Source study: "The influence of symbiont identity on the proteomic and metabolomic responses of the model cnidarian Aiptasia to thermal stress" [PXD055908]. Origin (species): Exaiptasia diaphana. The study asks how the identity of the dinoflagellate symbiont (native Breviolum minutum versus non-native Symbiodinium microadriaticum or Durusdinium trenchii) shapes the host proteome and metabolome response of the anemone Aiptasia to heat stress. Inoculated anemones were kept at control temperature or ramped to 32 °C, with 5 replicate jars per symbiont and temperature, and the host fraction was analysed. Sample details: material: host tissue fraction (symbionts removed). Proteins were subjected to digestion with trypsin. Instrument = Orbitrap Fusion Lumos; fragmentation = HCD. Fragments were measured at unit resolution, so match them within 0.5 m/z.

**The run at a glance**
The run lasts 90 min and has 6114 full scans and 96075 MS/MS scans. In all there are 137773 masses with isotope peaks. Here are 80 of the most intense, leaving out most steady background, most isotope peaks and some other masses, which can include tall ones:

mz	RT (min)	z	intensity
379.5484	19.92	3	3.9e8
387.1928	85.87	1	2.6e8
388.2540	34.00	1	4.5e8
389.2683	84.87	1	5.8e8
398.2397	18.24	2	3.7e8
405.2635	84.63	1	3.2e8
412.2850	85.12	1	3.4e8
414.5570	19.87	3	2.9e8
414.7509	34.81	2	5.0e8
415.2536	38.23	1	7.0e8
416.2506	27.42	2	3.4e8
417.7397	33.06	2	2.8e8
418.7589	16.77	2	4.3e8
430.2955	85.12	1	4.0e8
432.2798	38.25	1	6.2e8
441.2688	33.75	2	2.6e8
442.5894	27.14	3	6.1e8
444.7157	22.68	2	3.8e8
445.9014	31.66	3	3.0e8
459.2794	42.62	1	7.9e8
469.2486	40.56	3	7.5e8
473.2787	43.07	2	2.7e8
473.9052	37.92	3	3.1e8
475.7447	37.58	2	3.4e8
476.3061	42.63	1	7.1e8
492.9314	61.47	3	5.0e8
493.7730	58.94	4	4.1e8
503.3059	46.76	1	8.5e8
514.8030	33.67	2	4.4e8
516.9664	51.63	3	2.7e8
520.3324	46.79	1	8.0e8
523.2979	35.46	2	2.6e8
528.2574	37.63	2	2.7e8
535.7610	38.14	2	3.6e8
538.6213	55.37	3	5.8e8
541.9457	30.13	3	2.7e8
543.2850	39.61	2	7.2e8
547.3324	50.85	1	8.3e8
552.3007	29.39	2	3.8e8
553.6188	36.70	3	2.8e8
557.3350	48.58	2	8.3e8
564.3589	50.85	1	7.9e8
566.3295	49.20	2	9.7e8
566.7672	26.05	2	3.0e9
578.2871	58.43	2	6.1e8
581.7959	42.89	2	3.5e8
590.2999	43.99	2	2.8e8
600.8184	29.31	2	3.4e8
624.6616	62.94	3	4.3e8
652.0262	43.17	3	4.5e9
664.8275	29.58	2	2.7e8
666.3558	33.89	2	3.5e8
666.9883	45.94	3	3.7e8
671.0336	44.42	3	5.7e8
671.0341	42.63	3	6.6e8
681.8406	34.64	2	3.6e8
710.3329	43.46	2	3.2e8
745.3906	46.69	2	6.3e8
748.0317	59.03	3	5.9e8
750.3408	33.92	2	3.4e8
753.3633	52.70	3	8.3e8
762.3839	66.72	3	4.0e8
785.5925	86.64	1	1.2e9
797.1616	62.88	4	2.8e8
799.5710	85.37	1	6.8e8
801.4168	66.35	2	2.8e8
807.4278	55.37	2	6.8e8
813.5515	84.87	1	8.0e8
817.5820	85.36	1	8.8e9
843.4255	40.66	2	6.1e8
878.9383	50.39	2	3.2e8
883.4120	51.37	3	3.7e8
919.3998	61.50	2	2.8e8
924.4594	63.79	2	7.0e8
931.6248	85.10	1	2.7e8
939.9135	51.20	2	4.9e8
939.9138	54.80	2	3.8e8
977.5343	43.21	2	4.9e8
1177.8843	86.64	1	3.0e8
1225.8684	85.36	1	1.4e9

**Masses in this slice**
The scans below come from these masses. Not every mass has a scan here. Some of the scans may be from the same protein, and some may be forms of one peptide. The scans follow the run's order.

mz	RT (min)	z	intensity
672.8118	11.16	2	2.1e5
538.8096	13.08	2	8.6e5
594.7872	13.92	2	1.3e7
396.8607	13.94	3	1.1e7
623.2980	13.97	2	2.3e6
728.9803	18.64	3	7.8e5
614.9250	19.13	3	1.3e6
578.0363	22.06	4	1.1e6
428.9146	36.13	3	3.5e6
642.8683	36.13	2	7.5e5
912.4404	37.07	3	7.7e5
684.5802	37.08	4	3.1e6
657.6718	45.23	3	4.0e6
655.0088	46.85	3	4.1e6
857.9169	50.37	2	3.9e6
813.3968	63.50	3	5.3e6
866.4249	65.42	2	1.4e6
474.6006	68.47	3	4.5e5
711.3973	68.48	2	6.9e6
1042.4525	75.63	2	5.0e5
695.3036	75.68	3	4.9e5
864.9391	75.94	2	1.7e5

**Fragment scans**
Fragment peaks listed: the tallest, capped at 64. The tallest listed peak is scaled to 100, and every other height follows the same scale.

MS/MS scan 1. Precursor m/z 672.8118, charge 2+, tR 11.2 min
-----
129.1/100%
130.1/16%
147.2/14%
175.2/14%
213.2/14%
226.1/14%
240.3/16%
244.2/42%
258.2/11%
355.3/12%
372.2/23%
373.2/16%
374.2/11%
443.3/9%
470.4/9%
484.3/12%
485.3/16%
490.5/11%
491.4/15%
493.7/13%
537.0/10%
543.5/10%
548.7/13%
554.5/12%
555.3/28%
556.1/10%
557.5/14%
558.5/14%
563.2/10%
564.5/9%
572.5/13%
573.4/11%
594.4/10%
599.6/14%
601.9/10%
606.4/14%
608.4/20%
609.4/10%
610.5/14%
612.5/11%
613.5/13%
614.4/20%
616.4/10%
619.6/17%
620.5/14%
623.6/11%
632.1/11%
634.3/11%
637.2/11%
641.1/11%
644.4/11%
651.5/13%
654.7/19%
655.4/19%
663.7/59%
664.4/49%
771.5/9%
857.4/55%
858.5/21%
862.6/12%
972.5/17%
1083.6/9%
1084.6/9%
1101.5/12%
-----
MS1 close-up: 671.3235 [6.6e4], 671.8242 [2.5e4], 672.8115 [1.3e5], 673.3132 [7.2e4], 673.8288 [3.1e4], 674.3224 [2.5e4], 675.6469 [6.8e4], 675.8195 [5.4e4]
Fragment matches: 147.2 = y1, 244.2 = y2, 373.2 = y3, 857.4 = y7, 608.4 = y10²⁺, 972.5 = b8, 1101.5 = b9, 129.1 = y1-H2O, 355.3 = y3-H2O, 213.2 = b2-H2O, 1083.6 = b9-H2O, 663.7 = precursor-H2O²⁺, 858.5 = y7+i
First choice: ETEKPEEEEPK (98%)
Protein: Protein XRP2 (A0A913XFE8)

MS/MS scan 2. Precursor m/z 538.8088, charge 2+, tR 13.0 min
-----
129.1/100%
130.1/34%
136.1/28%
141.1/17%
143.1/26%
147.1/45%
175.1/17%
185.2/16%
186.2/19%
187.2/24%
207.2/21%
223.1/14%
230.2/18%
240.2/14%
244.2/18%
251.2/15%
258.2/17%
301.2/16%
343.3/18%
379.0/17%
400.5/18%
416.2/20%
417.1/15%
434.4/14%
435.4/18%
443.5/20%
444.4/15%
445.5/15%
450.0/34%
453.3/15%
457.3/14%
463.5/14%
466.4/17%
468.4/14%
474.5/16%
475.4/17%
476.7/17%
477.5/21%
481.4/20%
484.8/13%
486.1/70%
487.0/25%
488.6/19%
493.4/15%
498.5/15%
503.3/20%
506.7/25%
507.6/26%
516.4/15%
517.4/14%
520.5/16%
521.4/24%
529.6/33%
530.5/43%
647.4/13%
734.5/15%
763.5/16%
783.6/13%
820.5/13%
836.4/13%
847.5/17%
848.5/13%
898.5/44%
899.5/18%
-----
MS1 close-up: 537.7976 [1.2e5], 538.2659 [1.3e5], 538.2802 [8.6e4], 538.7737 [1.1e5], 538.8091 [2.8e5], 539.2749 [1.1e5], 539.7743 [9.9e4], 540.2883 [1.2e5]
Fragment matches: 147.1 = y1, 244.2 = y2, 343.3 = y3, 457.3 = y4, 847.5 = y7, 230.2 = b2, 734.5 = b6, 129.1 = y1-H2O, 529.6 = precursor-H2O²⁺, 136.1 = Imm-Y
First choice: KTYLNNVPK (85%); else something unlisted (15%)
Protein: glutathione transferase (A0A913YWB4)

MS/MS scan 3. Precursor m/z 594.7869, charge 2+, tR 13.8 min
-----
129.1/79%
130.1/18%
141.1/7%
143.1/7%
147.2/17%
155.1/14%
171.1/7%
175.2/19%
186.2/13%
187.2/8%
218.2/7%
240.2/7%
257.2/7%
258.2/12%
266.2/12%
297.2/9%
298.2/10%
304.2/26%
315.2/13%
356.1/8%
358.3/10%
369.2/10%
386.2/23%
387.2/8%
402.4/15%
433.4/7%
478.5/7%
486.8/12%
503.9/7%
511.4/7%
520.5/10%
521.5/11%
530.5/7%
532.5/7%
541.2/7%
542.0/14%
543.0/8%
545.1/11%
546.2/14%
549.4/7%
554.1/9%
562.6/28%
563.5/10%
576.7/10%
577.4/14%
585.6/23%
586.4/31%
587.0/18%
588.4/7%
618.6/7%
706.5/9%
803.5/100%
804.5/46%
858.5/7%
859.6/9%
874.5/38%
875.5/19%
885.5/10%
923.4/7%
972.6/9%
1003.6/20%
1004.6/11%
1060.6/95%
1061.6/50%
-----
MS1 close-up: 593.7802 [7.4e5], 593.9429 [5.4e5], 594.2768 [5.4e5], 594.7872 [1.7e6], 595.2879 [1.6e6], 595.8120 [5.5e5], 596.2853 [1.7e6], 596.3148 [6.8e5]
Fragment matches: 175.2 = y1, 304.2 = y2, 433.4 = y3, 546.2 = y4, 706.5 = y5, 803.5 = y6, 402.4 = y6²⁺, 874.5 = y7, 1003.6 = y8, 1060.6 = y9, 186.2 = b2, 315.2 = b3, 386.2 = b4, 885.5 = b8, 297.2 = b3-H2O, 298.2 = b3-NH3, 369.2 = b4-NH3, 358.3 = a4, 387.2 = b4+i, 804.5 = y6+i, 875.5 = y7+i, 1004.6 = y8+i, 1061.6 = y9+i
First choice: KGEAPC[Carbamidomethyl]LEER (99%)
Protein: Sodium/calcium exchanger membrane region domain-containing protein (A0A913XSM6)

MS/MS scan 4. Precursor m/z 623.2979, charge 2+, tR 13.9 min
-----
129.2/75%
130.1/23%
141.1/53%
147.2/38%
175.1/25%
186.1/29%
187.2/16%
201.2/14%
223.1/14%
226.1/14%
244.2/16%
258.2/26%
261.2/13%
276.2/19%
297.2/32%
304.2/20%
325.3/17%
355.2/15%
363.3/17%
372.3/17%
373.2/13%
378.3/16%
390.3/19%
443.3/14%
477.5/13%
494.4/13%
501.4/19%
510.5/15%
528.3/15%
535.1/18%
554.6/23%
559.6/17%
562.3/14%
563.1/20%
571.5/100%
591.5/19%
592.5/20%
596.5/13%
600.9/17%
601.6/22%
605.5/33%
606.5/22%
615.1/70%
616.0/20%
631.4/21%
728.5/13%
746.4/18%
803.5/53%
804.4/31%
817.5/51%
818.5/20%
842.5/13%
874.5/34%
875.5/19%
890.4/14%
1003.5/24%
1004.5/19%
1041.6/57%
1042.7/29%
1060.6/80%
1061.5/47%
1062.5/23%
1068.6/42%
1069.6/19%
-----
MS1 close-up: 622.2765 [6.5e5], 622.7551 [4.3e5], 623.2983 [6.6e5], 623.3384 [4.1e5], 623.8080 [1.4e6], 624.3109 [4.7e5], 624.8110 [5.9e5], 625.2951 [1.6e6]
Compared with scan 3, the neutral mass is about 57.02 Da heavier. Shared peaks include scan 3's y1, y2, y6, y7, y8 and y9. Shifted by that mass: scan 3's b3 to 372.3, b4 to 443.3.
Fragment matches: 175.1 = y1, 304.2 = y2, 803.5 = y6, 874.5 = y7, 1003.5 = y8, 1060.6 = y9, 186.1 = b1, 372.3 = b3, 443.3 = b4, 528.3 = y4-H2O, 226.1 = b2-NH3, 355.2 = b3-NH3, 804.4 = y6+i, 875.5 = y7+i, 1004.5 = y8+i, 1061.5 = y9+i
First choice: [Carbamidomethyl]-KGEAPC[Carbamidomethyl]LEER (50%); else K[Carbamidomethyl]GEAPC[Carbamidomethyl]LEER (15%); else KGE[Carbamidomethyl]APC[Carbamidomethyl]LEER (10%); else something unlisted (25%)
These differ only in where the modification sits.
Protein: Sodium/calcium exchanger membrane region domain-containing protein (A0A913XSM6), if the peptide is right

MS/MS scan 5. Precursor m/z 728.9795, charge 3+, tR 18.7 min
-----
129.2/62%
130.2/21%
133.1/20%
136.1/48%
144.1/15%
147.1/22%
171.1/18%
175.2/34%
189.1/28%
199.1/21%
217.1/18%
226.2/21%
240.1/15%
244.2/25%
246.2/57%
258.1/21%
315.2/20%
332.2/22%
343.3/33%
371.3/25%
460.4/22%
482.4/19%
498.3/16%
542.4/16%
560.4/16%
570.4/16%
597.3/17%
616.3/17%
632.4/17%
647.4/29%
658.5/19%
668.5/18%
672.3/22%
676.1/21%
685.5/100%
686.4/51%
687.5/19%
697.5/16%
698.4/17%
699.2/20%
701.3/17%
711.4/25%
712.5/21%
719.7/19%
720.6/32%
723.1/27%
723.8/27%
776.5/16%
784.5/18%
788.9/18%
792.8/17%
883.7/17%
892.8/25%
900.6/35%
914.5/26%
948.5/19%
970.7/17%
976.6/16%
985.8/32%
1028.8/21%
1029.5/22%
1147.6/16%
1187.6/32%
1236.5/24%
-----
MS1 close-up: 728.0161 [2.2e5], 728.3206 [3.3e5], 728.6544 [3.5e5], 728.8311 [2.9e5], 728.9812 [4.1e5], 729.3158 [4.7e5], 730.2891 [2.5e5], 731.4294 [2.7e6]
Fragment matches: 175.2 = y1, 246.2 = y2, 560.4 = y5, 647.4 = y6, 776.5 = y7, 788.9 = y14²⁺, 1028.8 = y19²⁺, 217.1 = b2, 970.7 = b18²⁺, 542.4 = y5-H2O, 199.1 = b2-H2O, 189.1 = a2, 723.1 = precursor-H2O³⁺, 136.1 = Imm-Y
First choice: ESGGYDRIDGDEDESAKDAR (90%)
Protein: Sodium/calcium exchanger membrane region domain-containing protein (A0A913XSM6)

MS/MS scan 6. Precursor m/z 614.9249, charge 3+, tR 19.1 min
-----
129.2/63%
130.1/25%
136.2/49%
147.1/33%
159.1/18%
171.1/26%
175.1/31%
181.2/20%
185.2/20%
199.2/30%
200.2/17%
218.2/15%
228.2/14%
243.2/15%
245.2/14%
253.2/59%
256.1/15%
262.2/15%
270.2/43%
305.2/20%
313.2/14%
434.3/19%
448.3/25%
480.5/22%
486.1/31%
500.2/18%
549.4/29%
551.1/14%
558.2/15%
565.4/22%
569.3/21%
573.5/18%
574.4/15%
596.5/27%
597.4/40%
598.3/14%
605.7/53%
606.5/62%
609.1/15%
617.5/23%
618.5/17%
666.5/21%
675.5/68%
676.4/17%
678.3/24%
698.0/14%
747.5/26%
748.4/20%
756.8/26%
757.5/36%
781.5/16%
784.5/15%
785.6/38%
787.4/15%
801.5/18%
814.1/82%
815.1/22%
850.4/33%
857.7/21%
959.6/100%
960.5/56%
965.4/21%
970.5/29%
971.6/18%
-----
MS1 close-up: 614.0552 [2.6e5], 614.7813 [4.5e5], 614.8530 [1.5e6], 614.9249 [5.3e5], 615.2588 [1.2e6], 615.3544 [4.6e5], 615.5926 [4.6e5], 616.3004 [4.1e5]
Relative to scan 5, the neutral mass is about 342.16 Da lighter. Shifted by that mass, divided by the ion's charge: scan 5's y5 to 218.2 (y2 here), y6 to 305.2 (y3 here), y7 to 434.3 (y4 here), y19²⁺ to 857.7 (y16²⁺ here).
Fragment matches: 147.1 = y1, 218.2 = y2, 305.2 = y3, 434.3 = y4, 549.4 = y5, 678.3 = y6, 850.4 = y8, 965.4 = y9, 675.5 = y12²⁺, 756.8 = y13²⁺, 785.6 = y14²⁺, 814.1 = y15²⁺, 857.7 = y16²⁺, 129.2 = y1-H2O, 199.2 = b2-H2O, 256.1 = b3-H2O, 313.2 = b4-H2O, 136.2 = Imm-Y
First choice: ESGGYDRIDGDEDESAK (99%)
Protein: Sodium/calcium exchanger membrane region domain-containing protein (A0A913XSM6)

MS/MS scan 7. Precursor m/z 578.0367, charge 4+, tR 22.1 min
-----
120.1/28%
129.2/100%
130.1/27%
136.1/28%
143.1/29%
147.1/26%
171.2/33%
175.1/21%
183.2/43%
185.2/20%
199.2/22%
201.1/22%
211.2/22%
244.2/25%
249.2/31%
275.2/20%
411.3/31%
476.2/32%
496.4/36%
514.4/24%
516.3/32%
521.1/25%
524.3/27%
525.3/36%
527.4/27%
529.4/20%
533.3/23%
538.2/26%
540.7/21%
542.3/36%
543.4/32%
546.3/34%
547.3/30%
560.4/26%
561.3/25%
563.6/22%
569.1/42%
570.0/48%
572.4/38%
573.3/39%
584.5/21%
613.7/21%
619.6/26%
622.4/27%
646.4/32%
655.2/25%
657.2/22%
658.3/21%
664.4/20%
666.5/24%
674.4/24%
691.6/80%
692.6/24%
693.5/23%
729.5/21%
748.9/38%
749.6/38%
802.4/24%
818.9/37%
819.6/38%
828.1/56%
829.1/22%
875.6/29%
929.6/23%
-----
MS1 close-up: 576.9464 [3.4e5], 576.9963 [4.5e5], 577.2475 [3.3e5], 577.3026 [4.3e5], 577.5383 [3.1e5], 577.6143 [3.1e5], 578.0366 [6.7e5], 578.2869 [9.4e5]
Fragment matches: 147.1 = y1, 275.2 = y2, 525.3 = y4, 622.4 = y5, 619.6 = y11²⁺, 691.6 = y13²⁺, 748.9 = y14²⁺, 828.1 = y16²⁺, 542.3 = b5, 655.2 = b6, 129.2 = y1-H2O, 199.2 = b2-H2O, 533.3 = y9²⁺ or y15³⁺
First choice: ESDPILGTDGSGDDEKAPLHKK (99%)
Protein: Sodium/calcium exchanger membrane region domain-containing protein (A0A913XSM6)

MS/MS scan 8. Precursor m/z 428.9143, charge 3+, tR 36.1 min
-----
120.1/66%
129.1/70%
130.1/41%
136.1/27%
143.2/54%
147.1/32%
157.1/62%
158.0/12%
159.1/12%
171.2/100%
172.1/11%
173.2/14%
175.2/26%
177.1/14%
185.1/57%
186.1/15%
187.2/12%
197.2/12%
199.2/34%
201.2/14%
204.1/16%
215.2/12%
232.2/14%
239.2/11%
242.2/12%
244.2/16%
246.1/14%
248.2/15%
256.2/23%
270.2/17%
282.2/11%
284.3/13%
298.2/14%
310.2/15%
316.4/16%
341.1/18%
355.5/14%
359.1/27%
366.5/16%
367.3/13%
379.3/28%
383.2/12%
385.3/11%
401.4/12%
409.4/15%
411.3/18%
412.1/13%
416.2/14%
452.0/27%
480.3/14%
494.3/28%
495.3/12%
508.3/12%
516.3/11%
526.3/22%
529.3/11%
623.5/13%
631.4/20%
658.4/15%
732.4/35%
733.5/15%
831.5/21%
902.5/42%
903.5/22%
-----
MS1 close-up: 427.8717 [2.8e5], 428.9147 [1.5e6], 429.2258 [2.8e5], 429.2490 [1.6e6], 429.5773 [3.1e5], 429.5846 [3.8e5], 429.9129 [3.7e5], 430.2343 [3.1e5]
Fragment matches: 147.1 = y1, 494.3 = y4, 631.4 = y5, 316.4 = y5²⁺, 732.4 = y6, 831.5 = y7, 416.2 = y7²⁺, 902.5 = y8, 452.0 = y8²⁺, 508.3 = y9²⁺, 199.2 = b2, 270.2 = b3, 129.1 = y1-H2O, 171.2 = a2, 242.2 = a3, 120.1 = Imm-F, 495.3 = y4+i, 733.5 = y6+i, 903.5 = y8+i
First choice: VVALAVTHAFEK (99%)
Protein: Programmed cell death protein 4 (A0A913XIZ9)

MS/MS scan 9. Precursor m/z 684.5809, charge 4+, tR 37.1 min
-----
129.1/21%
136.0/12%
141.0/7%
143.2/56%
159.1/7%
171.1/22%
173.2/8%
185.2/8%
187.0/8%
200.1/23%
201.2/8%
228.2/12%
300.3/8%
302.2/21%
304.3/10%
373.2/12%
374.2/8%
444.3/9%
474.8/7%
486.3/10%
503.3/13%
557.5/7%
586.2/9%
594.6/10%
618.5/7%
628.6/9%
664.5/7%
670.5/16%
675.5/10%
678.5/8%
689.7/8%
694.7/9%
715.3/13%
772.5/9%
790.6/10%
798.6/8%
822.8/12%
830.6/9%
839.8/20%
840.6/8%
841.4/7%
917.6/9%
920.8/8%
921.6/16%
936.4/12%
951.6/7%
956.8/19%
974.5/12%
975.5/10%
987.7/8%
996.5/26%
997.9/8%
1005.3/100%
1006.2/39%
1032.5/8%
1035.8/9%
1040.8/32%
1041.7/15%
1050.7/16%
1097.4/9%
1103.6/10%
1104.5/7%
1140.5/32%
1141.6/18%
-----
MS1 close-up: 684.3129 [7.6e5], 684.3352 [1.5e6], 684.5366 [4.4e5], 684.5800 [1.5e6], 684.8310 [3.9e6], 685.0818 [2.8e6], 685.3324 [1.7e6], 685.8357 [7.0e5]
Fragment matches: 503.3 = y4, 618.5 = y5, 715.3 = y6, 917.6 = y8, 974.5 = y9, 1103.6 = y10, 839.8 = y15²⁺, 920.8 = y16²⁺, 956.8 = y17²⁺, 1005.3 = y18²⁺, 670.5 = y18³⁺, 1040.8 = y19²⁺, 1097.4 = y20²⁺, 171.1 = b2, 486.3 = y4-NH3, 951.6 = b19-H2O²⁺, 1050.7 = b21-H2O²⁺, 143.2 = a2, 136.0 = Imm-Y, 1104.5 = y10+i
First choice: AVADDALAPAYVSNHHEGTTPDSLQR (99%)
Protein: Programmed cell death protein 4 (A0A913XIZ9)

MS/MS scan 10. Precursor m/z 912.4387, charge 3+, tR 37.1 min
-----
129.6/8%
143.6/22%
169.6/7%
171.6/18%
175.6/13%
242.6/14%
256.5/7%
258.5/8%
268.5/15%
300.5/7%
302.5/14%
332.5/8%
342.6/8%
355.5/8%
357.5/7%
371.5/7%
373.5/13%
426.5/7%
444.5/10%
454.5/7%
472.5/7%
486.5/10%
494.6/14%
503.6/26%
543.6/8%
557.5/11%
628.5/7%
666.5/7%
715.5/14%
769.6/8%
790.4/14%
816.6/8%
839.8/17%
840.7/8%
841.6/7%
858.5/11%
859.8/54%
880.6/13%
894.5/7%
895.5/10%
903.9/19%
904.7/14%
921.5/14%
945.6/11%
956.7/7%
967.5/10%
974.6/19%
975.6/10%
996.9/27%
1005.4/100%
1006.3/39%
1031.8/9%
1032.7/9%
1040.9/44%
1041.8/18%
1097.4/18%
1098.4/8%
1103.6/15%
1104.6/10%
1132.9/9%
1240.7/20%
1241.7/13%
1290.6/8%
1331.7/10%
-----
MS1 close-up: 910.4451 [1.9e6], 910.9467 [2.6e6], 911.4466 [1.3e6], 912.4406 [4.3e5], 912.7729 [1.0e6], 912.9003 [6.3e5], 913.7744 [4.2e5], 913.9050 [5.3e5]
The same neutral mass as scan 9, at another charge and at about the same time. The peaks in common include that scan's y4, y6, y9, y10, y15²⁺, y18²⁺, y19²⁺ and y20²⁺.
Fragment matches: 175.6 = y1, 503.6 = y4, 715.5 = y6, 816.6 = y7, 974.6 = y9, 1103.6 = y10, 1240.7 = y11, 839.8 = y15²⁺, 1005.4 = y18²⁺, 1040.9 = y19²⁺, 1097.4 = y20²⁺, 1132.9 = y21²⁺, 171.6 = b2, 357.5 = b4, 472.5 = b5, 543.6 = b6, 895.5 = b10, 486.5 = y4-NH3, 1031.8 = y19-H2O²⁺, 454.5 = b5-H2O, 444.5 = a5, 628.5 = a7, 975.6 = y9+i, 1104.6 = y10+i, 1241.7 = y11+i
First choice: AVADDALAPAYVSNHHEGTTPDSLQR (99%)
Protein: Programmed cell death protein 4 (A0A913XIZ9)

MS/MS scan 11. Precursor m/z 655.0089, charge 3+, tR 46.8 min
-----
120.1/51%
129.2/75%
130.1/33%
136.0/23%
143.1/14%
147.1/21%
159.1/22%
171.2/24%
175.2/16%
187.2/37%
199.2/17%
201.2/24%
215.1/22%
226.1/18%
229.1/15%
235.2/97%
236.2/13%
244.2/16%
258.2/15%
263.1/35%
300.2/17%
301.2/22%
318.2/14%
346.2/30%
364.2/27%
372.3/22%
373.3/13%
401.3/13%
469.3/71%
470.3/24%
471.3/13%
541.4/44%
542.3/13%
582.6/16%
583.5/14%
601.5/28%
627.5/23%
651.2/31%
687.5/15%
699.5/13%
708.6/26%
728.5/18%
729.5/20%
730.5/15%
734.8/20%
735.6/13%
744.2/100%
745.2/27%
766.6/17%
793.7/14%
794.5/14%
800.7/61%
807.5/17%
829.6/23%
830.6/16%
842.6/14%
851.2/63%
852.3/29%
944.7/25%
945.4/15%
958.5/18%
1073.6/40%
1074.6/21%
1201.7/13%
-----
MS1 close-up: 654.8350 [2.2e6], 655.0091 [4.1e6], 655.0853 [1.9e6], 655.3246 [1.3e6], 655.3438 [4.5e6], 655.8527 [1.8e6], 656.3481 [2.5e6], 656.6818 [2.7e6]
Fragment matches: 147.1 = y1, 301.2 = y3, 627.5 = y6, 728.5 = y7, 829.6 = y8, 958.5 = y9, 1073.6 = y10, 1201.7 = y11, 601.5 = y11²⁺, 651.2 = y12²⁺, 708.6 = y13²⁺, 744.2 = y14²⁺, 800.7 = y15²⁺, 851.2 = y16²⁺, 263.1 = b2, 364.2 = b3, 129.2 = y1-H2O, 187.2 = y2-NH3, 346.2 = b3-H2O, 766.6 = b14-H2O²⁺, 235.2 = a2, 120.1 = Imm-F, 830.6 = y8+i, 1074.6 = y10+i
First choice: DFTIADVKDETTGRLPGK (99%)
Protein: Protein XRP2 (A0A913XFE8)

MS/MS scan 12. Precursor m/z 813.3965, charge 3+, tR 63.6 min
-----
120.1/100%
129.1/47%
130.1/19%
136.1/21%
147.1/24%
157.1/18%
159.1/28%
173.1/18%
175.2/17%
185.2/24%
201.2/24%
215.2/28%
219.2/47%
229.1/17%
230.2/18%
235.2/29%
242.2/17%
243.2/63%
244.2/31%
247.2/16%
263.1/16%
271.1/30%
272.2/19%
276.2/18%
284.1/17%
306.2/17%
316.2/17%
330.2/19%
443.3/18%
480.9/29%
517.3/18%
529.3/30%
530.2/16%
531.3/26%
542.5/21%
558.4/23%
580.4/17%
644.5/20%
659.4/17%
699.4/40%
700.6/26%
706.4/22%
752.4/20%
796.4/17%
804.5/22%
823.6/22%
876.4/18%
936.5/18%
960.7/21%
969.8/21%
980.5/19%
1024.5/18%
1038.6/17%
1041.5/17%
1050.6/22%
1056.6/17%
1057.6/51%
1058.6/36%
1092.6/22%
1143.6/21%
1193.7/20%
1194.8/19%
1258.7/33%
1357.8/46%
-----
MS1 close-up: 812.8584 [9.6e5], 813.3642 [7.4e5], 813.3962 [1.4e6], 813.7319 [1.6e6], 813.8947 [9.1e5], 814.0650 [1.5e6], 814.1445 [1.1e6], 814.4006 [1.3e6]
Fragment matches: 147.1 = y1, 276.2 = y2, 752.4 = y6, 823.6 = y7, 960.7 = y8, 480.9 = y8²⁺, 1057.6 = y9, 529.3 = y9²⁺, 247.2 = b2, 129.1 = y1-H2O, 229.1 = b2-H2O, 219.2 = a2, 120.1 = Imm-F, 136.1 = Imm-Y, 1058.6 = y9+i
First choice: VFDSM[Oxidation]DDITLDIPHAYVTLEK (90%)
Protein: Programmed cell death protein 4 (A0A913XIZ9)

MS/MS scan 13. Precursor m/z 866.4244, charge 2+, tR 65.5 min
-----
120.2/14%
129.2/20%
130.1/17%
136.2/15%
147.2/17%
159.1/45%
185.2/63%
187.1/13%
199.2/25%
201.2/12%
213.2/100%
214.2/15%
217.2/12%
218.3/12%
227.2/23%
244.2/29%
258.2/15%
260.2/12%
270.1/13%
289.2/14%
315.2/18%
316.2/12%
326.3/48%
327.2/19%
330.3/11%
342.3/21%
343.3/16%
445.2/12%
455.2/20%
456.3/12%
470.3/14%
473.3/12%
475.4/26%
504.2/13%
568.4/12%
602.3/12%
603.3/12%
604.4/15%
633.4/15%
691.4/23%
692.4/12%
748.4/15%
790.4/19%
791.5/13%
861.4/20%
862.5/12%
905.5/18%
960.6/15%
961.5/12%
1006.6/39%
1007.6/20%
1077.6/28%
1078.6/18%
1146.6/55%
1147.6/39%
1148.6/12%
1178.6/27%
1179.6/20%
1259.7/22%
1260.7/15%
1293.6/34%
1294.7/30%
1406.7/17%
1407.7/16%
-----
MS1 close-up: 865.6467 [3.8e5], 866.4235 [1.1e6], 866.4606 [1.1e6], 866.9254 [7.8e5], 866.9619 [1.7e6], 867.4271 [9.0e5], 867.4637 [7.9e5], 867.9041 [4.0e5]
Fragment matches: 147.2 = y1, 260.2 = y2, 504.2 = y4, 633.4 = y5, 748.4 = y6, 861.4 = y7, 960.6 = y8, 1146.6 = y10, 1259.7 = y11, 473.3 = b5, 129.2 = y1-H2O, 455.2 = b5-H2O, 568.4 = b6-H2O, 445.2 = a5, 862.5 = y7+i, 961.5 = y8+i, 1147.6 = y10+i, 1260.7 = y11+i
First choice: GTWGAIGEVLDEEDLK (99%)
Protein: Programmed cell death protein 4 (A0A913XIZ9)

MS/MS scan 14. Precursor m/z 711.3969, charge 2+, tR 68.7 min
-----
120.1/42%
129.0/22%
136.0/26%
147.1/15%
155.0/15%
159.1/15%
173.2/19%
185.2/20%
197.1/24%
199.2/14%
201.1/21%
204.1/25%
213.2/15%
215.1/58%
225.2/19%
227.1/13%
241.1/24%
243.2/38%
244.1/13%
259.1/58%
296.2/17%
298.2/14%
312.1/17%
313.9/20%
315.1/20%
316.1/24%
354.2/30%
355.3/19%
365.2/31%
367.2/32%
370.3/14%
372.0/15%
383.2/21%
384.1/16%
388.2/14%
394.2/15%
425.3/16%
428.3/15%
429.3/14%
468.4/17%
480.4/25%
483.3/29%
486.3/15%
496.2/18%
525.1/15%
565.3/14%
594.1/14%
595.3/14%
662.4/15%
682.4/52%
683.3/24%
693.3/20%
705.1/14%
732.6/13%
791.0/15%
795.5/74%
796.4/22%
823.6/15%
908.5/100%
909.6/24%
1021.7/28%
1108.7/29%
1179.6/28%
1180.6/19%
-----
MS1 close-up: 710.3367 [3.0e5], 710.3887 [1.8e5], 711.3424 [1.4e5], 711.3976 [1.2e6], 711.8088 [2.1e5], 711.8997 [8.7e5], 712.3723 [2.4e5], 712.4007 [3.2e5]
Fragment matches: 147.1 = y1, 204.1 = y2, 367.2 = y3, 480.4 = y4, 595.3 = y5, 682.4 = y6, 795.5 = y7, 908.5 = y8, 1021.7 = y9, 1108.7 = y10, 1179.6 = y11, 243.2 = b2, 129.0 = y1-H2O, 225.2 = b2-H2O, 296.2 = b3-H2O, 383.2 = b4-H2O, 215.1 = a2, 486.3 = a5, 136.0 = Imm-Y, 683.3 = y6+i, 796.4 = y7+i, 909.6 = y8+i, 1180.6 = y11+i
First choice: ELASILISDLYGK (99%)
Protein: Programmed cell death protein 4 (A0A913XIZ9)

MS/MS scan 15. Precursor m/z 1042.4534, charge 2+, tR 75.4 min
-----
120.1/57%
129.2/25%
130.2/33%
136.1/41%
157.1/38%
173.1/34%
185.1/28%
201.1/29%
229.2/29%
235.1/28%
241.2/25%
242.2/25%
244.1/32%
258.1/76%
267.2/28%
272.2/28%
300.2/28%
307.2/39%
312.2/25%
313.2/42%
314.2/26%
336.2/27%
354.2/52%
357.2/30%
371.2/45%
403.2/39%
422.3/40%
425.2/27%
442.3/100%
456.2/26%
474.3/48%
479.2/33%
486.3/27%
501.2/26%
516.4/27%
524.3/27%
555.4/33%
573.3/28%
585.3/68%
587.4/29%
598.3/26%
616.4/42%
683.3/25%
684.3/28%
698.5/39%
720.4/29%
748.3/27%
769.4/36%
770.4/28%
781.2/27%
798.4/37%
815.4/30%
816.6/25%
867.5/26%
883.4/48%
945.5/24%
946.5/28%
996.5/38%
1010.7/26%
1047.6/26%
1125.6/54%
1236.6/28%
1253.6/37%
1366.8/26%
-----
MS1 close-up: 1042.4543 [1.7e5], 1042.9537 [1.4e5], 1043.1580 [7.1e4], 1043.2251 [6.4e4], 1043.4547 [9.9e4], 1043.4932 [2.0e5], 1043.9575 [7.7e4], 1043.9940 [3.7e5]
Fragment matches: 267.2 = y2, 354.2 = y3, 501.2 = y4, 616.4 = y5, 185.1 = b2, 313.2 = b3, 442.3 = b4, 555.4 = b5, 798.4 = b7, 945.5 = b8, 336.2 = y3-H2O, 598.3 = y5-H2O, 425.2 = b4-NH3, 157.1 = a2, 136.1 = Imm-Y
First choice: AIQEIDQFYNFVDM[Oxidation]SM[Oxidation]T (99%)
Protein: Protein XRP2 (A0A913XFE8)

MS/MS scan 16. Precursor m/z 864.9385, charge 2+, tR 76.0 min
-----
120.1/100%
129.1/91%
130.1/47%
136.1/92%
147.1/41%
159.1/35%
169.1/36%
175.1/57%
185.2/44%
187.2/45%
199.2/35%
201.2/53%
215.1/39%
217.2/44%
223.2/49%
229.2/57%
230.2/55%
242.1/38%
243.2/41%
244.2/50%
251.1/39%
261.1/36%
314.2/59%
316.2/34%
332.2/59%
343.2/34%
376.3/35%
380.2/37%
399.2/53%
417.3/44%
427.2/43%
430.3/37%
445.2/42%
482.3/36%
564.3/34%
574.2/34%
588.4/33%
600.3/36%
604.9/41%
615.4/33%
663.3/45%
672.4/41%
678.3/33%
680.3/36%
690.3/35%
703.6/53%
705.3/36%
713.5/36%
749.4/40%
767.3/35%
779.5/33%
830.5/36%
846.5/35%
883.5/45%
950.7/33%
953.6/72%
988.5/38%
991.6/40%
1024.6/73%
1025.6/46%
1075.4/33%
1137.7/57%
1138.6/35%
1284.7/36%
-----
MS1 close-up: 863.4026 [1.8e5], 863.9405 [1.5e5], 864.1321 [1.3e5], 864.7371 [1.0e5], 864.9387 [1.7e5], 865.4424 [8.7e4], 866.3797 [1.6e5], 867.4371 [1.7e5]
Fragment matches: 147.1 = y1, 430.3 = y4, 779.5 = y7, 953.6 = y9, 1024.6 = y10, 1137.7 = y11, 1284.7 = y12, 217.2 = b2, 332.2 = b3, 445.2 = b4, 705.3 = b6, 129.1 = y1-H2O, 427.2 = b4-H2O, 120.1 = Imm-F, 1025.6 = y10+i, 1138.6 = y11+i
First choice: ESDIFLASSFSDLLGK (99%)
Protein: VWFA domain-containing protein (A0A913YGH6)

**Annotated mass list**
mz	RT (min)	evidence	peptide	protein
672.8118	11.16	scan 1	ETEKPEEEEPK	Protein XRP2 (A0A913XFE8)
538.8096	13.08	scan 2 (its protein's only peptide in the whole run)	KTYLNNVPK	glutathione transferase (A0A913YWB4) (rests on one peptide)
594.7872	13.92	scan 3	KGEAPC[Carbamidomethyl]LEER	Sodium/calcium exchanger membrane region domain-containing protein (A0A913XSM6)
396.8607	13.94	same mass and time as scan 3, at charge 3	KGEAPC[Carbamidomethyl]LEER	Sodium/calcium exchanger membrane region domain-containing protein (A0A913XSM6)
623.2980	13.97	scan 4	[Carbamidomethyl]-KGEAPC[Carbamidomethyl]LEER (uncertain)	Sodium/calcium exchanger membrane region domain-containing protein (A0A913XSM6), if the peptide is right
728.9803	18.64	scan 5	ESGGYDRIDGDEDESAKDAR	Sodium/calcium exchanger membrane region domain-containing protein (A0A913XSM6)
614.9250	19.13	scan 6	ESGGYDRIDGDEDESAK	Sodium/calcium exchanger membrane region domain-containing protein (A0A913XSM6)
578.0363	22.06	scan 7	ESDPILGTDGSGDDEKAPLHKK	Sodium/calcium exchanger membrane region domain-containing protein (A0A913XSM6)
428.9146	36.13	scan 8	VVALAVTHAFEK	Programmed cell death protein 4 (A0A913XIZ9)
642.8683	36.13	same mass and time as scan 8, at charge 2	VVALAVTHAFEK	Programmed cell death protein 4 (A0A913XIZ9)
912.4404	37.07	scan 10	AVADDALAPAYVSNHHEGTTPDSLQR	Programmed cell death protein 4 (A0A913XIZ9)
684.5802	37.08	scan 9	AVADDALAPAYVSNHHEGTTPDSLQR	Programmed cell death protein 4 (A0A913XIZ9)
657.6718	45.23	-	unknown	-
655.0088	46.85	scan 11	DFTIADVKDETTGRLPGK	Protein XRP2 (A0A913XFE8)
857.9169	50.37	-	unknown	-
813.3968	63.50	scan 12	VFDSM[Oxidation]DDITLDIPHAYVTLEK	Programmed cell death protein 4 (A0A913XIZ9)
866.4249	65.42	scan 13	GTWGAIGEVLDEEDLK	Programmed cell death protein 4 (A0A913XIZ9)
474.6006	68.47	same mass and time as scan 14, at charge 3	ELASILISDLYGK	Programmed cell death protein 4 (A0A913XIZ9)
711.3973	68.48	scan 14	ELASILISDLYGK	Programmed cell death protein 4 (A0A913XIZ9)
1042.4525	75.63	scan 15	AIQEIDQFYNFVDM[Oxidation]SM[Oxidation]T	Protein XRP2 (A0A913XFE8)
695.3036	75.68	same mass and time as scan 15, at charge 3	AIQEIDQFYNFVDM[Oxidation]SM[Oxidation]T	Protein XRP2 (A0A913XFE8)
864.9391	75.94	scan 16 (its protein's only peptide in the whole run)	ESDIFLASSFSDLLGK	VWFA domain-containing protein (A0A913YGH6) (rests on one peptide)

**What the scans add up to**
- Scans 1, 11 and 15: 3 peptides of Protein XRP2 (A0A913XFE8). These scans cover residues 8-18, 32-49 and 322-338 of its 338 residues.
- Scans 3, 5, 6 and 7: 4 peptides of Sodium/calcium exchanger membrane region domain-containing protein (A0A913XSM6). These scans cover residues 48-57, 285-304 and 330-351 of its 535 residues. Scan 4 may belong here too.
- Scans 8, 9, 10, 12, 13 and 14: 5 peptides of Programmed cell death protein 4 (A0A913XIZ9). These scans cover residues 82-97, 165-176, 182-194, 233-258 and 374-394 of its 433 residues.